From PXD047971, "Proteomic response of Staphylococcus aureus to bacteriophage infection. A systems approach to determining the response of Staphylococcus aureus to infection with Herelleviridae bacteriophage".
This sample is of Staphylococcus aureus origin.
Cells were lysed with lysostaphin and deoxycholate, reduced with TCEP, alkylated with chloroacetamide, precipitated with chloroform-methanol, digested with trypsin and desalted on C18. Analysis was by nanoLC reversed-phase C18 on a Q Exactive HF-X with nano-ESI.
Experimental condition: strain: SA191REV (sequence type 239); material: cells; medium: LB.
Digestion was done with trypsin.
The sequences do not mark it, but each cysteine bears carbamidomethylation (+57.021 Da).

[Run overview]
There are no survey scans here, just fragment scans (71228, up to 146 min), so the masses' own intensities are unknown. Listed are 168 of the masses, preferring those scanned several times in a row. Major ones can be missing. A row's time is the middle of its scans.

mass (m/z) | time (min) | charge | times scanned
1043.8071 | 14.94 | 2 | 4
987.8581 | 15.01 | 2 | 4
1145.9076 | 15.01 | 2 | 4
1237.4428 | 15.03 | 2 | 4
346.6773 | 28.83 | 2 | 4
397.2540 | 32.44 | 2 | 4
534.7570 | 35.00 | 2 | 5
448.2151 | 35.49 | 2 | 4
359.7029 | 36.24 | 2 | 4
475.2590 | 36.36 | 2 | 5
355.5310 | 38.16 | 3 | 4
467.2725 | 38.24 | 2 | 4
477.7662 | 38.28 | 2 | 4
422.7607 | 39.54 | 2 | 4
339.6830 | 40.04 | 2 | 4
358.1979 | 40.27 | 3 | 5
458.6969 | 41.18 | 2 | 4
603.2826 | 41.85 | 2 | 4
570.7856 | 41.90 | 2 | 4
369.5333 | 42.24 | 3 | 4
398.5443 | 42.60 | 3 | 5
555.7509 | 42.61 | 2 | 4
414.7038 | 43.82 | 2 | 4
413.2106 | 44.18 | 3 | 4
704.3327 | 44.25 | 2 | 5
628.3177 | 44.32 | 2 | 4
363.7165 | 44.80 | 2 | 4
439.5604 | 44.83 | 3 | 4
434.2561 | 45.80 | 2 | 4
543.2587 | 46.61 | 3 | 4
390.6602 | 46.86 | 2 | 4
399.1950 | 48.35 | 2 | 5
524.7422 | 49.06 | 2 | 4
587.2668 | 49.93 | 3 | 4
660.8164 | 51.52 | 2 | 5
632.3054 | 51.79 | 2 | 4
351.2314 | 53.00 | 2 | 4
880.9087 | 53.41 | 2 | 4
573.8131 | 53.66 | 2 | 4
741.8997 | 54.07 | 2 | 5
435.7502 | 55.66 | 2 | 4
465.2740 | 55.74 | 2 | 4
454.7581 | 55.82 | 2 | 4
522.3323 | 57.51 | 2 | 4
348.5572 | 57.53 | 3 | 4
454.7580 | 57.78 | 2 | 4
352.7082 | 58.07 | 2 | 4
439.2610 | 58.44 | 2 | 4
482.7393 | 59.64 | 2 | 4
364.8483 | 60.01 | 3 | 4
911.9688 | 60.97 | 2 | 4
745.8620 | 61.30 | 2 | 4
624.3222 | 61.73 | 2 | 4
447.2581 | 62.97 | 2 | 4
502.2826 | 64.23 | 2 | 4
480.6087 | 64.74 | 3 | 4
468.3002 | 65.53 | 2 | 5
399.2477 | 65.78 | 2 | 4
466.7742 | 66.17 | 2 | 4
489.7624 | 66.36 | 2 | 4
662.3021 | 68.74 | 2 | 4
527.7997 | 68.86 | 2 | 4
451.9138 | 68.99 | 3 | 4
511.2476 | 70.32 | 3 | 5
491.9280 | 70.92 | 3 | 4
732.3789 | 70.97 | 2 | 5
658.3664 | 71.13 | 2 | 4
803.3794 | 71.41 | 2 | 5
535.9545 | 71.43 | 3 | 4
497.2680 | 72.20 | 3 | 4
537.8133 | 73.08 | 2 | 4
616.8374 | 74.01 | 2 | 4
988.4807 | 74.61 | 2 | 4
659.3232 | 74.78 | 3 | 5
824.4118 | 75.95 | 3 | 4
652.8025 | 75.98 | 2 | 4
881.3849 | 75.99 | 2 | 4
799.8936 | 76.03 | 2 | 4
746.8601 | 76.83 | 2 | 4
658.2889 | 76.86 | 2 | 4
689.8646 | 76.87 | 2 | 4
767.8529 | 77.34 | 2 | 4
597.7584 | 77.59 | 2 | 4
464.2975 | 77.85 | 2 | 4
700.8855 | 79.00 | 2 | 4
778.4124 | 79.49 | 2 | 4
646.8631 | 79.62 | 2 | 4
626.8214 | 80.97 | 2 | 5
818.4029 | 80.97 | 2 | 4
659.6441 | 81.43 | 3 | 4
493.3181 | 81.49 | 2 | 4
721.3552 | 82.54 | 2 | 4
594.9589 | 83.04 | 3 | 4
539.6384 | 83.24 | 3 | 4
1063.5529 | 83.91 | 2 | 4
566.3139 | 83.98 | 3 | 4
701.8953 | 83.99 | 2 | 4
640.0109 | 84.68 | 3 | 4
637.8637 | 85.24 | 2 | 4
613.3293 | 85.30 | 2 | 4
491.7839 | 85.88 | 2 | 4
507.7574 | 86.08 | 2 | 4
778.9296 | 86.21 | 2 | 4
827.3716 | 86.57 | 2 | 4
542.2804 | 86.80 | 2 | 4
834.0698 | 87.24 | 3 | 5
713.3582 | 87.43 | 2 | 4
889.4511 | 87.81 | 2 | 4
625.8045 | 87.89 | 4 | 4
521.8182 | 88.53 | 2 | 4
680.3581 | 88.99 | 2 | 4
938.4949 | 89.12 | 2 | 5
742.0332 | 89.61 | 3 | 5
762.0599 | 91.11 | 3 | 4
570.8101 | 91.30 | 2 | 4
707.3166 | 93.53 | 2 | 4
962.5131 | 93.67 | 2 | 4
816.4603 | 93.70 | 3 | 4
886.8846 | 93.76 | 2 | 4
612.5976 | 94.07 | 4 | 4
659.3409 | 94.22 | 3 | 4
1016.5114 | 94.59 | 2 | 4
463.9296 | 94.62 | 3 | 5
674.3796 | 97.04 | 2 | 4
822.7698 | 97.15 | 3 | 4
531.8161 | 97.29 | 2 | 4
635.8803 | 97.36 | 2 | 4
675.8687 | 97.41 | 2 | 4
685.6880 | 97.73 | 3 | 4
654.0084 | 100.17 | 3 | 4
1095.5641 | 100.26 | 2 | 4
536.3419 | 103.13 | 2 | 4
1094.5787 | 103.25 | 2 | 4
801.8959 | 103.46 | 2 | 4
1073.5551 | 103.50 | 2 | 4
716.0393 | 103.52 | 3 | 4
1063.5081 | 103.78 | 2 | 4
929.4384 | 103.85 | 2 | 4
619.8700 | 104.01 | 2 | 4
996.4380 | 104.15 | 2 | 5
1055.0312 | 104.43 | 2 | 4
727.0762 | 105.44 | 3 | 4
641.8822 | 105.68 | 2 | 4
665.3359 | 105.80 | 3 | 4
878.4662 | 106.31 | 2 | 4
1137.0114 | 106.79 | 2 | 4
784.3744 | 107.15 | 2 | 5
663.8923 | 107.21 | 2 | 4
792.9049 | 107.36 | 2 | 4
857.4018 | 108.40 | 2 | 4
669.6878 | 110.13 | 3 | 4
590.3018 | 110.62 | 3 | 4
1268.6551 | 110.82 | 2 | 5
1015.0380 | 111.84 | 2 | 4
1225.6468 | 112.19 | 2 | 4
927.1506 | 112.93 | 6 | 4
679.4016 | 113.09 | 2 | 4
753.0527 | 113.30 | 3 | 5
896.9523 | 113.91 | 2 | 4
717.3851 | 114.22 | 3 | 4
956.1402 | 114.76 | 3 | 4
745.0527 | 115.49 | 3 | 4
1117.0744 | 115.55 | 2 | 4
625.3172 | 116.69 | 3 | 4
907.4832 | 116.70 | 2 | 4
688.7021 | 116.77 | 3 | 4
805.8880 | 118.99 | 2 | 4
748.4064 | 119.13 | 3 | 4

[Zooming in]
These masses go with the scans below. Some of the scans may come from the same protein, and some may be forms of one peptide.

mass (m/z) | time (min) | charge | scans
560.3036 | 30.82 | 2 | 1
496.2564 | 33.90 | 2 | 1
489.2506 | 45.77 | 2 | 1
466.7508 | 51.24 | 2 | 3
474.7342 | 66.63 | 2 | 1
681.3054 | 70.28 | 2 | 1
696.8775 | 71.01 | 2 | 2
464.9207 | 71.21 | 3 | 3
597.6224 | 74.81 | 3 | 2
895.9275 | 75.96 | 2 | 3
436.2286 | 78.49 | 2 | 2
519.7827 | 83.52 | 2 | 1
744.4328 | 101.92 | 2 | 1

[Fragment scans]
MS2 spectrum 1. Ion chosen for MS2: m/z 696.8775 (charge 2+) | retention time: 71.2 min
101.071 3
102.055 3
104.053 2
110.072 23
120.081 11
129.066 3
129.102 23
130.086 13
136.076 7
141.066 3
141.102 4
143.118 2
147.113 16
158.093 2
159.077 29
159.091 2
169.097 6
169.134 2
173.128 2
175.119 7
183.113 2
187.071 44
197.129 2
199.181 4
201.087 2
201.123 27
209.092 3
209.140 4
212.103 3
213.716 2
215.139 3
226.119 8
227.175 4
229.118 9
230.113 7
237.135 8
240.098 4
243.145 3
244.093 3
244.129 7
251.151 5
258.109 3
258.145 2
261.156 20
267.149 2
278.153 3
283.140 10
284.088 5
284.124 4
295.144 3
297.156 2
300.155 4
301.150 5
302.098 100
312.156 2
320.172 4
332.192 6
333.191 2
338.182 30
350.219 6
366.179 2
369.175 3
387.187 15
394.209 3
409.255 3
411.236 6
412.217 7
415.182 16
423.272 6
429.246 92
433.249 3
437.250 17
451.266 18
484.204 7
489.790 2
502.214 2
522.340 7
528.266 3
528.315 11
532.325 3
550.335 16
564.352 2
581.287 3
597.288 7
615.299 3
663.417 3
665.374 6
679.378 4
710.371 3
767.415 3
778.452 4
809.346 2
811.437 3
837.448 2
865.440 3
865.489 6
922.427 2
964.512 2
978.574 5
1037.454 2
Peptide call: DADIISLHVPANK - high, 99%
From: D-lactate dehydrogenase (ldhD, P72357)
Fragment matches:
147.113 → y1
261.156 → y2
332.192 → y3
429.246 → y4
528.315 → y5
665.374 → y6
333.191 → y6^2+
778.452 → y7
865.489 → y8
433.249 → y8^2+
978.574 → y9
489.790 → y9^2+
187.071 → b2
302.098 → b3
415.182 → b4
528.266 → b5
615.299 → b6
865.440 → b8
964.512 → b9
129.102 → y1-18
130.086 → y1-17
243.145 → y2-18
244.129 → y2-17
411.236 → y4-18
412.217 → y4-17
284.088 → b3-18
597.288 → b6-18
710.371 → b7-18
159.077 → a2
387.187 → a4
837.448 → a8
141.102 → internal-PA-28
169.097 → internal-PA
169.134 → internal-VP-28
173.128 → internal-IS-28
183.113 → internal-IS-18
197.129 → internal-VP
199.181 → internal-II-28
201.123 → internal-IS
209.140 → internal-HV-28
227.175 → internal-II
229.118 → internal-DI
237.135 → internal-HV
251.151 → internal-LH
283.140 → internal-PAN
300.155 → internal-ADI
320.172 → internal-SLH-18
338.182 → internal-SLH
350.219 → internal-LHV
437.250 → internal-SLHV
451.266 → internal-ISLH
110.072 → imm(H)

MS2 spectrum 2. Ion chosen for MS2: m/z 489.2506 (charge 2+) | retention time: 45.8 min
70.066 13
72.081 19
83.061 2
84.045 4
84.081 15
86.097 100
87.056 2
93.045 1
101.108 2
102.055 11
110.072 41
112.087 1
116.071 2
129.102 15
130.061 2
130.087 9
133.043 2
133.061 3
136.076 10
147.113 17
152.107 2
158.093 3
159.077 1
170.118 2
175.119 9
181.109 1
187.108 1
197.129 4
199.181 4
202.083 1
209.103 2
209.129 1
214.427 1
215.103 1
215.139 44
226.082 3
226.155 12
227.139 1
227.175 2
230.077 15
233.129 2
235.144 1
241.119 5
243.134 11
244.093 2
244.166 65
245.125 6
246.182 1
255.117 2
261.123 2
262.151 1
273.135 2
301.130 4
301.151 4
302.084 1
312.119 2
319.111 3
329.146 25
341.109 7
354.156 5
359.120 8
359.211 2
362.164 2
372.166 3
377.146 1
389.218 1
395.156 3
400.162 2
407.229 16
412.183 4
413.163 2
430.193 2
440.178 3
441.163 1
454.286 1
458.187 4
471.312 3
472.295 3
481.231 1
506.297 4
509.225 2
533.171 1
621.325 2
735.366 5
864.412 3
Peptide call: LENDVYPK - high, 99%
From: D-lactate dehydrogenase (ldhD, P72357)
Fragment matches:
147.113 → y1
244.166 → y2
407.229 → y3
506.297 → y4
621.325 → y5
735.366 → y6
864.412 → y7
243.134 → b2
129.102 → y1-18
130.087 → y1-17
226.155 → y2-18
227.139 → y2-17
389.218 → y3-18
215.139 → a2
187.108 → internal-DV-28
202.083 → internal-ND-28
215.103 → internal-DV
226.082 → internal-EN-18
230.077 → internal-ND
233.129 → internal-YP-28
244.093 → internal-EN
261.123 → internal-YP
329.146 → internal-NDV
341.109 → internal-END-18
359.120 → internal-END
458.187 → internal-ENDV
70.066 → imm(P)
72.081 → imm(V)
84.045 → imm(E-18)
84.081 → imm(K-17)
86.097 → imm(L/I)
87.056 → imm(N)
101.108 → imm(K)
102.055 → imm(E)
136.076 → imm(Y)

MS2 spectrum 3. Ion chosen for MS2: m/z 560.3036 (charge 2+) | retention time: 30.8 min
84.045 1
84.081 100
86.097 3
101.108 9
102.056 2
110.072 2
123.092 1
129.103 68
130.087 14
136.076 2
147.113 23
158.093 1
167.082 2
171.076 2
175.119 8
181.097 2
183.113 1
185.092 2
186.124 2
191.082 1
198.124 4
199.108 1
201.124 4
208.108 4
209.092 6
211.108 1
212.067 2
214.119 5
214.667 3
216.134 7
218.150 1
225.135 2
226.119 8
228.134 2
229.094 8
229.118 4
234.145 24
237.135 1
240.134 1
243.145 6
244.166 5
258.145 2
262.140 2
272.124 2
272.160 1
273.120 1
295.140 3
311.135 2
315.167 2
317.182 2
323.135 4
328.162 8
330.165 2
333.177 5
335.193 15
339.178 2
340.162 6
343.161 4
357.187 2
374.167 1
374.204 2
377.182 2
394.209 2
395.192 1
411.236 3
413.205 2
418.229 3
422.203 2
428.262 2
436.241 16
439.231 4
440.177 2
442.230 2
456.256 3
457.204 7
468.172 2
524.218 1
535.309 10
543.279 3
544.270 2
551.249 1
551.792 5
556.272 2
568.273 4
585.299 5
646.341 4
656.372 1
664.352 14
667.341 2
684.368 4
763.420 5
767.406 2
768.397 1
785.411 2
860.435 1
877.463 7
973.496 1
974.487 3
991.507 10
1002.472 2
Peptide call: KNNVEVTTSK - high, 99%
From: D-lactate dehydrogenase (ldhD, P72357)
Fragment matches:
147.113 → y1
234.145 → y2
335.193 → y3
436.241 → y4
535.309 → y5
664.352 → y6
763.420 → y7
877.463 → y8
439.231 → y8^2+
991.507 → y9
243.145 → b2
357.187 → b3
456.256 → b4
585.299 → b5
684.368 → b6
785.411 → b7
973.496 → b9
129.103 → y1-18
130.087 → y1-17
216.134 → y2-18
317.182 → y3-18
418.229 → y4-18
646.341 → y6-18
860.435 → y8-17
974.487 → y9-17
225.135 → b2-18
226.119 → b2-17
339.178 → b3-18
340.162 → b3-17
568.273 → b5-17
667.341 → b6-17
767.406 → b7-18
101.108 → a1
428.262 → a4
656.372 → a6
551.792 → prec-17^2+
183.113 → internal-VT-18
186.124 → internal-NV-28
201.124 → internal-VT
211.108 → internal-VE-18
214.119 → internal-NV
229.094 → internal-NN
229.118 → internal-VE
328.162 → internal-NNV
330.165 → internal-EVT
343.161 → internal-NVE
442.230 → internal-NVEV
457.204 → internal-NNVE
84.045 → imm(E-18)
84.081 → imm(K-17)
102.056 → imm(E)

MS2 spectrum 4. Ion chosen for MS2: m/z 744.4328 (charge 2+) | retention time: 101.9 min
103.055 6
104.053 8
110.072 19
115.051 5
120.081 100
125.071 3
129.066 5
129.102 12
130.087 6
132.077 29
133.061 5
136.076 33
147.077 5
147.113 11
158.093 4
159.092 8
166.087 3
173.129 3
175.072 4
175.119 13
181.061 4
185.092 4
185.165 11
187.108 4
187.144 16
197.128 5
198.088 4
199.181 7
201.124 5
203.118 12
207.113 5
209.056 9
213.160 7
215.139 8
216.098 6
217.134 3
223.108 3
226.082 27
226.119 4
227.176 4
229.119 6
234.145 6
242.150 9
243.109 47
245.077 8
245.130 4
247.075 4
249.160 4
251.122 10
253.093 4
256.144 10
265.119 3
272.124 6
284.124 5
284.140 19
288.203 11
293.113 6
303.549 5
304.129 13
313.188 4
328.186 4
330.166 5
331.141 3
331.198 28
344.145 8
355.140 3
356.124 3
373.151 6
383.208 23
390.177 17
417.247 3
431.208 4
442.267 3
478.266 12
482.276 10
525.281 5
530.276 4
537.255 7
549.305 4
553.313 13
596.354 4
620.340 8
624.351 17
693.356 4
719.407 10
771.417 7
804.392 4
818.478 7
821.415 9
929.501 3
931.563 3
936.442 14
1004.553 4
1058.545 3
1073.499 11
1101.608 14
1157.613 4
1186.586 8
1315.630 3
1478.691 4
Peptide call: unassigned

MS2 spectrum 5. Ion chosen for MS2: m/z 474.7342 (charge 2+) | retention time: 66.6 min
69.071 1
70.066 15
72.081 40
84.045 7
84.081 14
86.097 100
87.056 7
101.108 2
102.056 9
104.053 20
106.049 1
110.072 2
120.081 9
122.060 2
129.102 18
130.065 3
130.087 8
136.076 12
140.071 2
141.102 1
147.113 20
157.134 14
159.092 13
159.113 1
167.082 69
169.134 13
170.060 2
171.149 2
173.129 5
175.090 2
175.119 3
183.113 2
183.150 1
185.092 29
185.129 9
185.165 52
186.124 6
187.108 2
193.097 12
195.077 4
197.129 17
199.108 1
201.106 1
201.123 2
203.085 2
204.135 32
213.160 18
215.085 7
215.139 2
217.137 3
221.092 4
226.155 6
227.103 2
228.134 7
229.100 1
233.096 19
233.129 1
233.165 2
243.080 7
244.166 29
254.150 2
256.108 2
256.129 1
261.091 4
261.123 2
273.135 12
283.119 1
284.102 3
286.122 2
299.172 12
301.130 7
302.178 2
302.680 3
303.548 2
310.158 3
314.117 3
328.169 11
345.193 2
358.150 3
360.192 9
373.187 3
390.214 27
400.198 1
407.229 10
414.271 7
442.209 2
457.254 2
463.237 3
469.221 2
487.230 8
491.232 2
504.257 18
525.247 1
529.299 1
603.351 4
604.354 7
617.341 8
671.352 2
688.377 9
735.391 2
Peptide call: EMALNWGK - high, 99%
From: D-lactate dehydrogenase (ldhD, P72357)
Fragment matches:
147.113 → y1
204.135 → y2
390.214 → y3
504.257 → y4
617.341 → y5
688.377 → y6
261.091 → b2
129.102 → y1-18
130.087 → y1-17
186.124 → y2-18
187.108 → y2-17
373.187 → y3-17
487.230 → y4-17
671.352 → y6-17
243.080 → b2-18
314.117 → b3-18
102.056 → a1
233.096 → a2
299.172 → internal-ALN
358.150 → internal-NWG
84.045 → imm(E-18)
84.081 → imm(K-17)
86.097 → imm(L/I)
87.056 → imm(N)
101.108 → imm(K)
104.053 → imm(M)
159.092 → imm(W)

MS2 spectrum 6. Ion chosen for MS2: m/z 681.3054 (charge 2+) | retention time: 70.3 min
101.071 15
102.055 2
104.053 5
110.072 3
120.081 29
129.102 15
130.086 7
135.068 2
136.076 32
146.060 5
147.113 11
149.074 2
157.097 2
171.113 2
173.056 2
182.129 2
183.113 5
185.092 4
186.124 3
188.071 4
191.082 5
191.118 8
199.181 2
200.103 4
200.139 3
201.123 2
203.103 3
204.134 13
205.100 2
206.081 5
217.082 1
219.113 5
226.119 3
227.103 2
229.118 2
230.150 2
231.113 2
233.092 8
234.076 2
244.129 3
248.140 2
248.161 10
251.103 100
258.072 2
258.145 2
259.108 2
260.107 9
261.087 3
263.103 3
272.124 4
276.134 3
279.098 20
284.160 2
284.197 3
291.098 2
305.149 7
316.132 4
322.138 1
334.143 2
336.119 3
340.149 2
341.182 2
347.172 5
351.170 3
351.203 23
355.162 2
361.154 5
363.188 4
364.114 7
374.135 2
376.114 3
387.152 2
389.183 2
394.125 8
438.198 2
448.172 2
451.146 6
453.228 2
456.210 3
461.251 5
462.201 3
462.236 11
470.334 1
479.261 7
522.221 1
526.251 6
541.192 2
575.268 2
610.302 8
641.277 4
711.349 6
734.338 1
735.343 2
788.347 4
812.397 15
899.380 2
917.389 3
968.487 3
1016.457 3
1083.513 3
Peptide call: DYDGVTTMQFGK - high, 99%
From: D-lactate dehydrogenase (ldhD, P72357)
Fragment matches:
147.113 → y1
204.134 → y2
351.203 → y3
479.261 → y4
610.302 → y5
711.349 → y6
812.397 → y7
968.487 → y9
1083.513 → y10
279.098 → b2
394.125 → b3
451.146 → b4
129.102 → y1-18
130.086 → y1-17
186.124 → y2-18
461.251 → y4-18
462.236 → y4-17
347.172 → y6-18^2+
261.087 → b2-18
376.114 → b3-18
251.103 → a2
157.097 → internal-GV
173.056 → internal-DG
183.113 → internal-VT-18
185.092 → internal-TT-18
201.123 → internal-VT
203.103 → internal-TT
248.140 → internal-QF-28
258.145 → internal-GVT
260.107 → internal-MQ
272.124 → internal-DGV
276.134 → internal-QF
316.132 → internal-TTM-18
334.143 → internal-TTM
336.119 → internal-YDG
361.154 → internal-TMQ
462.201 → internal-TTMQ
101.071 → imm(Q)
104.053 → imm(M)
120.081 → imm(F)
136.076 → imm(Y)

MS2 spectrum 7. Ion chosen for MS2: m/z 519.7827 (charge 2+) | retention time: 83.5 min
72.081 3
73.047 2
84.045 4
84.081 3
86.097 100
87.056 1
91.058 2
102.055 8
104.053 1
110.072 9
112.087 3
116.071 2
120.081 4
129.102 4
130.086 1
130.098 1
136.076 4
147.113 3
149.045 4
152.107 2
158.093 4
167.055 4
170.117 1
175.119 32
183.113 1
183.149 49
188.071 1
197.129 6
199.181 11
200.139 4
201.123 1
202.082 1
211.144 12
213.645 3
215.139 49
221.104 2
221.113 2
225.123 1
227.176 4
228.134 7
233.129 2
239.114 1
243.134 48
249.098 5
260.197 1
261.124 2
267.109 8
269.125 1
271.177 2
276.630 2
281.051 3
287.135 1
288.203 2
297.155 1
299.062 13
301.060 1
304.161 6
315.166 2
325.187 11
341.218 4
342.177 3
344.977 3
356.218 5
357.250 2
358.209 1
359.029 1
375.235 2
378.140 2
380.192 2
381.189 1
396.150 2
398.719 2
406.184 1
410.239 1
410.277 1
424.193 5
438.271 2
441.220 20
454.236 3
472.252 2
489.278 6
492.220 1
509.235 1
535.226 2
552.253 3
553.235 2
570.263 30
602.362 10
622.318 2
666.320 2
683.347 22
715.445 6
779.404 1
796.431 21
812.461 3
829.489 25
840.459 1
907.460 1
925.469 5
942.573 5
Peptide call: LELIEHER - high, 99%
From: D-lactate dehydrogenase (ldhD, P72357)
Fragment matches:
175.119 → y1
304.161 → y2
441.220 → y3
570.263 → y4
683.347 → y5
342.177 → y5^2+
796.431 → y6
398.719 → y6^2+
925.469 → y7
243.134 → b2
356.218 → b3
158.093 → y1-17
287.135 → y2-17
424.193 → y3-17
552.253 → y4-18
553.235 → y4-17
276.630 → y4-18^2+
666.320 → y5-17
779.404 → y6-17
907.460 → y7-18
454.236 → y7-18^2+
225.123 → b2-18
215.139 → a2
199.181 → internal-LI-28
227.176 → internal-LI
239.114 → internal-EH-28
249.098 → internal-EH-18
267.109 → internal-EH
378.140 → internal-EHE-18
380.192 → internal-IEH
396.150 → internal-EHE
509.235 → internal-IEHE
84.045 → imm(E-18)
86.097 → imm(L/I)
102.055 → imm(E)
110.072 → imm(H)
112.087 → imm(R-17)

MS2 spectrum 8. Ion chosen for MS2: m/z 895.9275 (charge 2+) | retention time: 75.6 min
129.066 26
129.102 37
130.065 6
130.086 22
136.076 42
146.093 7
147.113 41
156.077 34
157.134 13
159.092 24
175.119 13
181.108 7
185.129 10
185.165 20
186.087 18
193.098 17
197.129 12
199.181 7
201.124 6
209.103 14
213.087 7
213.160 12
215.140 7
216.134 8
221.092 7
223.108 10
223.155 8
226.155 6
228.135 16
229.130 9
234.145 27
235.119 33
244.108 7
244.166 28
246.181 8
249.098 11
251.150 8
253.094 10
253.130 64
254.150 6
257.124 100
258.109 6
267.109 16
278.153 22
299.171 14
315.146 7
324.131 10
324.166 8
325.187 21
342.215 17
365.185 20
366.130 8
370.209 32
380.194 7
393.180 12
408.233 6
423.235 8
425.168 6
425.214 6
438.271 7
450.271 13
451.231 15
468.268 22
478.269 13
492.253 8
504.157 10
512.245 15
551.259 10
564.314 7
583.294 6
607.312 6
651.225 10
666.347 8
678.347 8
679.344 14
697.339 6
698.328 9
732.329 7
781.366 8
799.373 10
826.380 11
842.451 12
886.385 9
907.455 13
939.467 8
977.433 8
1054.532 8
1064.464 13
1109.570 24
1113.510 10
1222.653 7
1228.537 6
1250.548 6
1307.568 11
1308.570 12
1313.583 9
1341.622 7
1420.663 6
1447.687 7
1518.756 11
Peptide call: VQAHDFTWQAEIMSK - high, 99%
From: D-lactate dehydrogenase (ldhD, P72357)
Fragment matches:
147.113 → y1
234.145 → y2
365.185 → y3
478.269 → y4
607.312 → y5
678.347 → y6
228.135 → b2
299.171 → b3
551.259 → b5
698.328 → b6
799.373 → b7
1113.510 → b9
1313.583 → b11
129.102 → y1-18
130.086 → y1-17
216.134 → y2-18
781.366 → b7-18
159.092 → imm(W)

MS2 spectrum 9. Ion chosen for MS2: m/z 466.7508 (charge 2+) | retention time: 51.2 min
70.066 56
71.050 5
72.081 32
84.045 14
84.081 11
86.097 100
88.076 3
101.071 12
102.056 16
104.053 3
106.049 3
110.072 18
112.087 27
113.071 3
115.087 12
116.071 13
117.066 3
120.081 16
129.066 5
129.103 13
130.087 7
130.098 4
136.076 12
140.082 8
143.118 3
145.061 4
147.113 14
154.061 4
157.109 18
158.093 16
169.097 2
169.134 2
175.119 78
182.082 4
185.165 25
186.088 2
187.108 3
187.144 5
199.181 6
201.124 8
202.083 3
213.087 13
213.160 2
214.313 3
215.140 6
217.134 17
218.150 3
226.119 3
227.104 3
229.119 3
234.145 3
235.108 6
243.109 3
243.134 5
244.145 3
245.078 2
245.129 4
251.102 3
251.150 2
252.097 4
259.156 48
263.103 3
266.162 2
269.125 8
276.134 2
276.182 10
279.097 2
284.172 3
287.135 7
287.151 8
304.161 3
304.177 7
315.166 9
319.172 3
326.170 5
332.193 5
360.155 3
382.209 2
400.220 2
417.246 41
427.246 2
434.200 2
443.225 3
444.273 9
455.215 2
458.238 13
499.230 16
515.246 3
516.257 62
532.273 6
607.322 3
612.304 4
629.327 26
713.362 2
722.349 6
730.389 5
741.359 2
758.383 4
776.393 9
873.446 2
Peptide call: RFPDIER - high, 99%
From: D-lactate dehydrogenase (ldhD, P72357)
Fragment matches:
175.119 → y1
304.161 → y2
417.246 → y3
532.273 → y4
629.327 → y5
315.166 → y5^2+
776.393 → y6
304.177 → b2
516.257 → b4
758.383 → b6
157.109 → y1-18
158.093 → y1-17
287.135 → y2-17
400.220 → y3-17
515.246 → y4-17
287.151 → b2-17
499.230 → b4-17
741.359 → b6-17
276.182 → a2
730.389 → a6
458.238 → prec-17^2+
201.124 → internal-DI-28
213.087 → internal-PD
215.140 → internal-IE-28
217.134 → internal-FP-28
229.119 → internal-DI
243.134 → internal-IE
245.129 → internal-FP
326.170 → internal-PDI
360.155 → internal-FPD
455.215 → internal-PDIE
70.066 → imm(P)
84.045 → imm(E-18)
86.097 → imm(L/I)
102.056 → imm(E)
112.087 → imm(R-17)
120.081 → imm(F)

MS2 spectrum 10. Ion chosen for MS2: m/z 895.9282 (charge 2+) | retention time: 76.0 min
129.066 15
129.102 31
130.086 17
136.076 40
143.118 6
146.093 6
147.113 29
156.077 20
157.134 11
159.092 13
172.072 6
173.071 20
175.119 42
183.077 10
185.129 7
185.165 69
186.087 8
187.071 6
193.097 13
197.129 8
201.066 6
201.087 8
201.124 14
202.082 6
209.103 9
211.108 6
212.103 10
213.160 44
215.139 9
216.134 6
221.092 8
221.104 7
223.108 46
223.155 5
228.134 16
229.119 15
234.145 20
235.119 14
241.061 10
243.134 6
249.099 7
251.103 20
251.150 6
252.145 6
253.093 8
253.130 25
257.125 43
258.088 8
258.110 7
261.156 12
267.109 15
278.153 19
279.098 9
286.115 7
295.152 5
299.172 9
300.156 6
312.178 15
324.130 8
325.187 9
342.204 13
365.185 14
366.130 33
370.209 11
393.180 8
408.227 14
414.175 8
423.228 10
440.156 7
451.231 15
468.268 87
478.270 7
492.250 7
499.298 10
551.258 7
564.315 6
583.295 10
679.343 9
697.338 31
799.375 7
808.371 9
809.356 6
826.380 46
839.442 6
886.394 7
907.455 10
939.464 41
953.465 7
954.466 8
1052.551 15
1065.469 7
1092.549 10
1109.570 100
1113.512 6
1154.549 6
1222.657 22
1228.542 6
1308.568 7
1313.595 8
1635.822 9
Same precursor as scan 8 and at about the same time. Recurring here: scan 8's b5, b7, b9, b11, y1, y2, y3 and y4.
Peptide call: VQAHDFTWQAEIMSK - fairly high, 90%
From: D-lactate dehydrogenase (ldhD, P72357)
Fragment matches:
147.113 → y1
234.145 → y2
365.185 → y3
478.270 → y4
228.134 → b2
299.172 → b3
551.258 → b5
799.375 → b7
1113.512 → b9
1313.595 → b11
129.102 → y1-18
130.086 → y1-17
216.134 → y2-18
211.108 → b2-17
159.092 → imm(W)

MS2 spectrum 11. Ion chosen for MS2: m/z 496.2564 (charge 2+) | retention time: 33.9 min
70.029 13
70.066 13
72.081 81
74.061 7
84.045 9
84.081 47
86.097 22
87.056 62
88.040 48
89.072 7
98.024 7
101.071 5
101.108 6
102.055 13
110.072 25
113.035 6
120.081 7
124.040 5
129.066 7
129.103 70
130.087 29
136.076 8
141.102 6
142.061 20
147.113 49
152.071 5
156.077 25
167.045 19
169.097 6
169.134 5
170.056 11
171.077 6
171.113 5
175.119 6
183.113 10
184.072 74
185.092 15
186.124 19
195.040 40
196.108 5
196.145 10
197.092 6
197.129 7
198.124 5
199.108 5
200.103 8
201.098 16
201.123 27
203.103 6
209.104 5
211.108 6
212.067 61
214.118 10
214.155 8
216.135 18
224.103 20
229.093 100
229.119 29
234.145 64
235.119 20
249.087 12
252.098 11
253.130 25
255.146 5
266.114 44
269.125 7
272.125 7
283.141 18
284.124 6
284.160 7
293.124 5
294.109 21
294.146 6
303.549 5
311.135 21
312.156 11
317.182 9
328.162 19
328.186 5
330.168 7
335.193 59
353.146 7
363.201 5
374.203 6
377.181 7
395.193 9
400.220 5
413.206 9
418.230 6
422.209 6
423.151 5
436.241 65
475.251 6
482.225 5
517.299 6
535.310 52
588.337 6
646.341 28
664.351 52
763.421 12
Against scan 3, the neutral mass is about 128.09 Da lighter. The peaks in common include that scan's y1, y2, y3, y4, y5, y6 and y7. Moved by the same mass: scan 3's b3 to 229.093 (b2 here), b4 to 328.162 (b3 here).
Peptide call: NNVEVTTSK - high, 99%
From: D-lactate dehydrogenase (ldhD, P72357)
Fragment matches:
147.113 → y1
234.145 → y2
335.193 → y3
436.241 → y4
535.310 → y5
664.351 → y6
763.421 → y7
229.093 → b2
328.162 → b3
129.103 → y1-18
130.087 → y1-17
216.135 → y2-18
317.182 → y3-18
418.230 → y4-18
517.299 → y5-18
646.341 → y6-18
212.067 → b2-17
311.135 → b3-17
87.056 → a1
201.098 → a2
183.113 → internal-VT-18
185.092 → internal-TT-18
186.124 → internal-NV-28
201.123 → internal-VT
203.103 → internal-TT
211.108 → internal-VE-18
214.118 → internal-NV
229.119 → internal-VE
312.156 → internal-EVT-18
328.186 → internal-VEV
330.168 → internal-EVT
72.081 → imm(V)
74.061 → imm(T)
84.045 → imm(E-18)
84.081 → imm(K-17)
101.108 → imm(K)
102.055 → imm(E)

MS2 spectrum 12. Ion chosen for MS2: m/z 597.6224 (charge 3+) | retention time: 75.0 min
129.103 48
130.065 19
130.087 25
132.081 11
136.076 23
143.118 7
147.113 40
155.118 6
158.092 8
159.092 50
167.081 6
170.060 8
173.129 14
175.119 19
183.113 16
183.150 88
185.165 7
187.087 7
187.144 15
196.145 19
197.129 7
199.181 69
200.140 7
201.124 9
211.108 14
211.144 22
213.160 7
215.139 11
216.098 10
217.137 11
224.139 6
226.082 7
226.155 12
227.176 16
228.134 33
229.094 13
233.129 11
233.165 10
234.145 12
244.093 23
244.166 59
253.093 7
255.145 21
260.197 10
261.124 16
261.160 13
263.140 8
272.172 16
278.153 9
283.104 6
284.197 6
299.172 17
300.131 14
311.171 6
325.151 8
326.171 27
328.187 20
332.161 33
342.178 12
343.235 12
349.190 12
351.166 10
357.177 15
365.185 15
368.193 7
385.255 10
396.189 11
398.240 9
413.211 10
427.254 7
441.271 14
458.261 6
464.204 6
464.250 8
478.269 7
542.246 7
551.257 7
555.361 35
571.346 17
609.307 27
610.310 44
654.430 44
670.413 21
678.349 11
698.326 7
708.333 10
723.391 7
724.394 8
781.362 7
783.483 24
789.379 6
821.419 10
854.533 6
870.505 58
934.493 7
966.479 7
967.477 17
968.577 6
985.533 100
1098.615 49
The same neutral mass as scan 10, at another charge. The peaks in common include that scan's b2, b3, b5, y1, y2, y3 and y4.
Peptide call: VQAHDFTWQAEIMSK - fairly high, 90%
From: D-lactate dehydrogenase (ldhD, P72357)
Fragment matches:
147.113 → y1
234.145 → y2
365.185 → y3
478.269 → y4
678.349 → y6
228.134 → b2
299.172 → b3
551.257 → b5
698.326 → b6
129.103 → y1-18
130.087 → y1-17
789.379 → y7-17
211.108 → b2-17
781.362 → b7-18
200.140 → a2
159.092 → imm(W)

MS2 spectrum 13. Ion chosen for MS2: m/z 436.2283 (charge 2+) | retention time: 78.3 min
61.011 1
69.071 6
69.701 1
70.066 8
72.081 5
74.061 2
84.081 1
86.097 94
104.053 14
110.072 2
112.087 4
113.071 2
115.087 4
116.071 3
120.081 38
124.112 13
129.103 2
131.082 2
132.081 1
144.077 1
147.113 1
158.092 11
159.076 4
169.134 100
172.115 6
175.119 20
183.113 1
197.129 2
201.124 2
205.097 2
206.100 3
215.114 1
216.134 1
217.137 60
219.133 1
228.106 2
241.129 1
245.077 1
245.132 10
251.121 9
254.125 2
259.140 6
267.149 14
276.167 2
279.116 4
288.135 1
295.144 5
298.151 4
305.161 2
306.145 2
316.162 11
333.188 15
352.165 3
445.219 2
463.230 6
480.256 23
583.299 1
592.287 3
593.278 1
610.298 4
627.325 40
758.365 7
Peptide call: IMFFGTR - high, 99%
From: D-lactate dehydrogenase (ldhD, P72357)
Fragment matches:
175.119 → y1
276.167 → y2
333.188 → y3
480.256 → y4
627.325 → y5
758.365 → y6
245.132 → b2
158.092 → y1-17
259.140 → y2-17
316.162 → y3-17
463.230 → y4-17
610.298 → y5-17
305.161 → y5-18^2+
217.137 → a2
131.082 → internal-GT-28
159.076 → internal-GT
205.097 → internal-FG
251.121 → internal-MF-28
267.149 → internal-FF-28
279.116 → internal-MF
288.135 → internal-FGT-18
295.144 → internal-FF
306.145 → internal-FGT
352.165 → internal-FFG
74.061 → imm(T)
86.097 → imm(L/I)
104.053 → imm(M)
112.087 → imm(R-17)
120.081 → imm(F)

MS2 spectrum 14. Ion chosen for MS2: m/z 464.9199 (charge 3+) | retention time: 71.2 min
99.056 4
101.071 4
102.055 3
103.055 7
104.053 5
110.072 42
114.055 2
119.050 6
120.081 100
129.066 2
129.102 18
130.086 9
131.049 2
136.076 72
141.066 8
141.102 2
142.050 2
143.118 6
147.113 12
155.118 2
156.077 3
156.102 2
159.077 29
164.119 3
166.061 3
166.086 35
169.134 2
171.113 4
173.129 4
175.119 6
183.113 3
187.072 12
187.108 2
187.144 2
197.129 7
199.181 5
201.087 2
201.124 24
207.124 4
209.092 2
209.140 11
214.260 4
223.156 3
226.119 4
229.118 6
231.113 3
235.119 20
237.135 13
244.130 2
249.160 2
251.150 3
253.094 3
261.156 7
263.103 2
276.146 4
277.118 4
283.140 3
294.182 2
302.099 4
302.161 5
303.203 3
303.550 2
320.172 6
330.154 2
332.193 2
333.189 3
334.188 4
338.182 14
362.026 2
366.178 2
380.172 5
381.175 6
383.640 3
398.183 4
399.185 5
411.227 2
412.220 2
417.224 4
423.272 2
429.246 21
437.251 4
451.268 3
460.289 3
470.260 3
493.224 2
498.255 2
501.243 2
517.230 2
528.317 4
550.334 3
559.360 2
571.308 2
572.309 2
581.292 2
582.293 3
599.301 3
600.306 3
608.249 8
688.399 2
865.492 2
Same neutral mass as scan 1, at another charge and at about the same time. The peaks in common include scan 1's b3, y1, y2, y3, y4, y5, y6^2+ and y8.
Peptide call: DADIISLHVPANK - high, 99%
From: D-lactate dehydrogenase (ldhD, P72357)
Fragment matches:
147.113 → y1
261.156 → y2
332.193 → y3
429.246 → y4
528.317 → y5
333.189 → y6^2+
865.492 → y8
187.072 → b2
302.099 → b3
129.102 → y1-18
130.086 → y1-17
244.130 → y2-17
412.220 → y4-17
159.077 → a2
283.140 → internal-PAN
320.172 → internal-SLH-18
334.188 → internal-HVP
338.182 → internal-SLH
437.251 → internal-SLHV
451.268 → internal-ISLH
110.072 → imm(H)

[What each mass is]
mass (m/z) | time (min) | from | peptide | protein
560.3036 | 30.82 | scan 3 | KNNVEVTTSK | ldhD
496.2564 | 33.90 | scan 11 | NNVEVTTSK | ldhD
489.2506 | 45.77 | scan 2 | LENDVYPK | ldhD
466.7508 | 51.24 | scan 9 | RFPDIER | ldhD
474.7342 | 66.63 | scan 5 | EMALNWGK | ldhD
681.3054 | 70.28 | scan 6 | DYDGVTTMQFGK | ldhD
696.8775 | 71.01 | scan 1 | DADIISLHVPANK | ldhD
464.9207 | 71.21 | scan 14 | DADIISLHVPANK | ldhD
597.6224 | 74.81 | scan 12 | VQAHDFTWQAEIMSK | ldhD
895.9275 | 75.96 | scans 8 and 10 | VQAHDFTWQAEIMSK | ldhD
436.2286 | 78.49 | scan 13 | IMFFGTR | ldhD
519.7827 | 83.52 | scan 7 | LELIEHER | ldhD
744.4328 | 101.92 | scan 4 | not assigned | -

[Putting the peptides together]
- Scans 1, 2, 3, 5, 6, 7, 8, 9, 10, 11, 12, 13 and 14: 10 peptides of D-lactate dehydrogenase (ldhD, P72357). These scans cover residues 4-10, 15-32, 45-64, 120-126, 128-142, 198-210 and 283-290 of its 330 residues.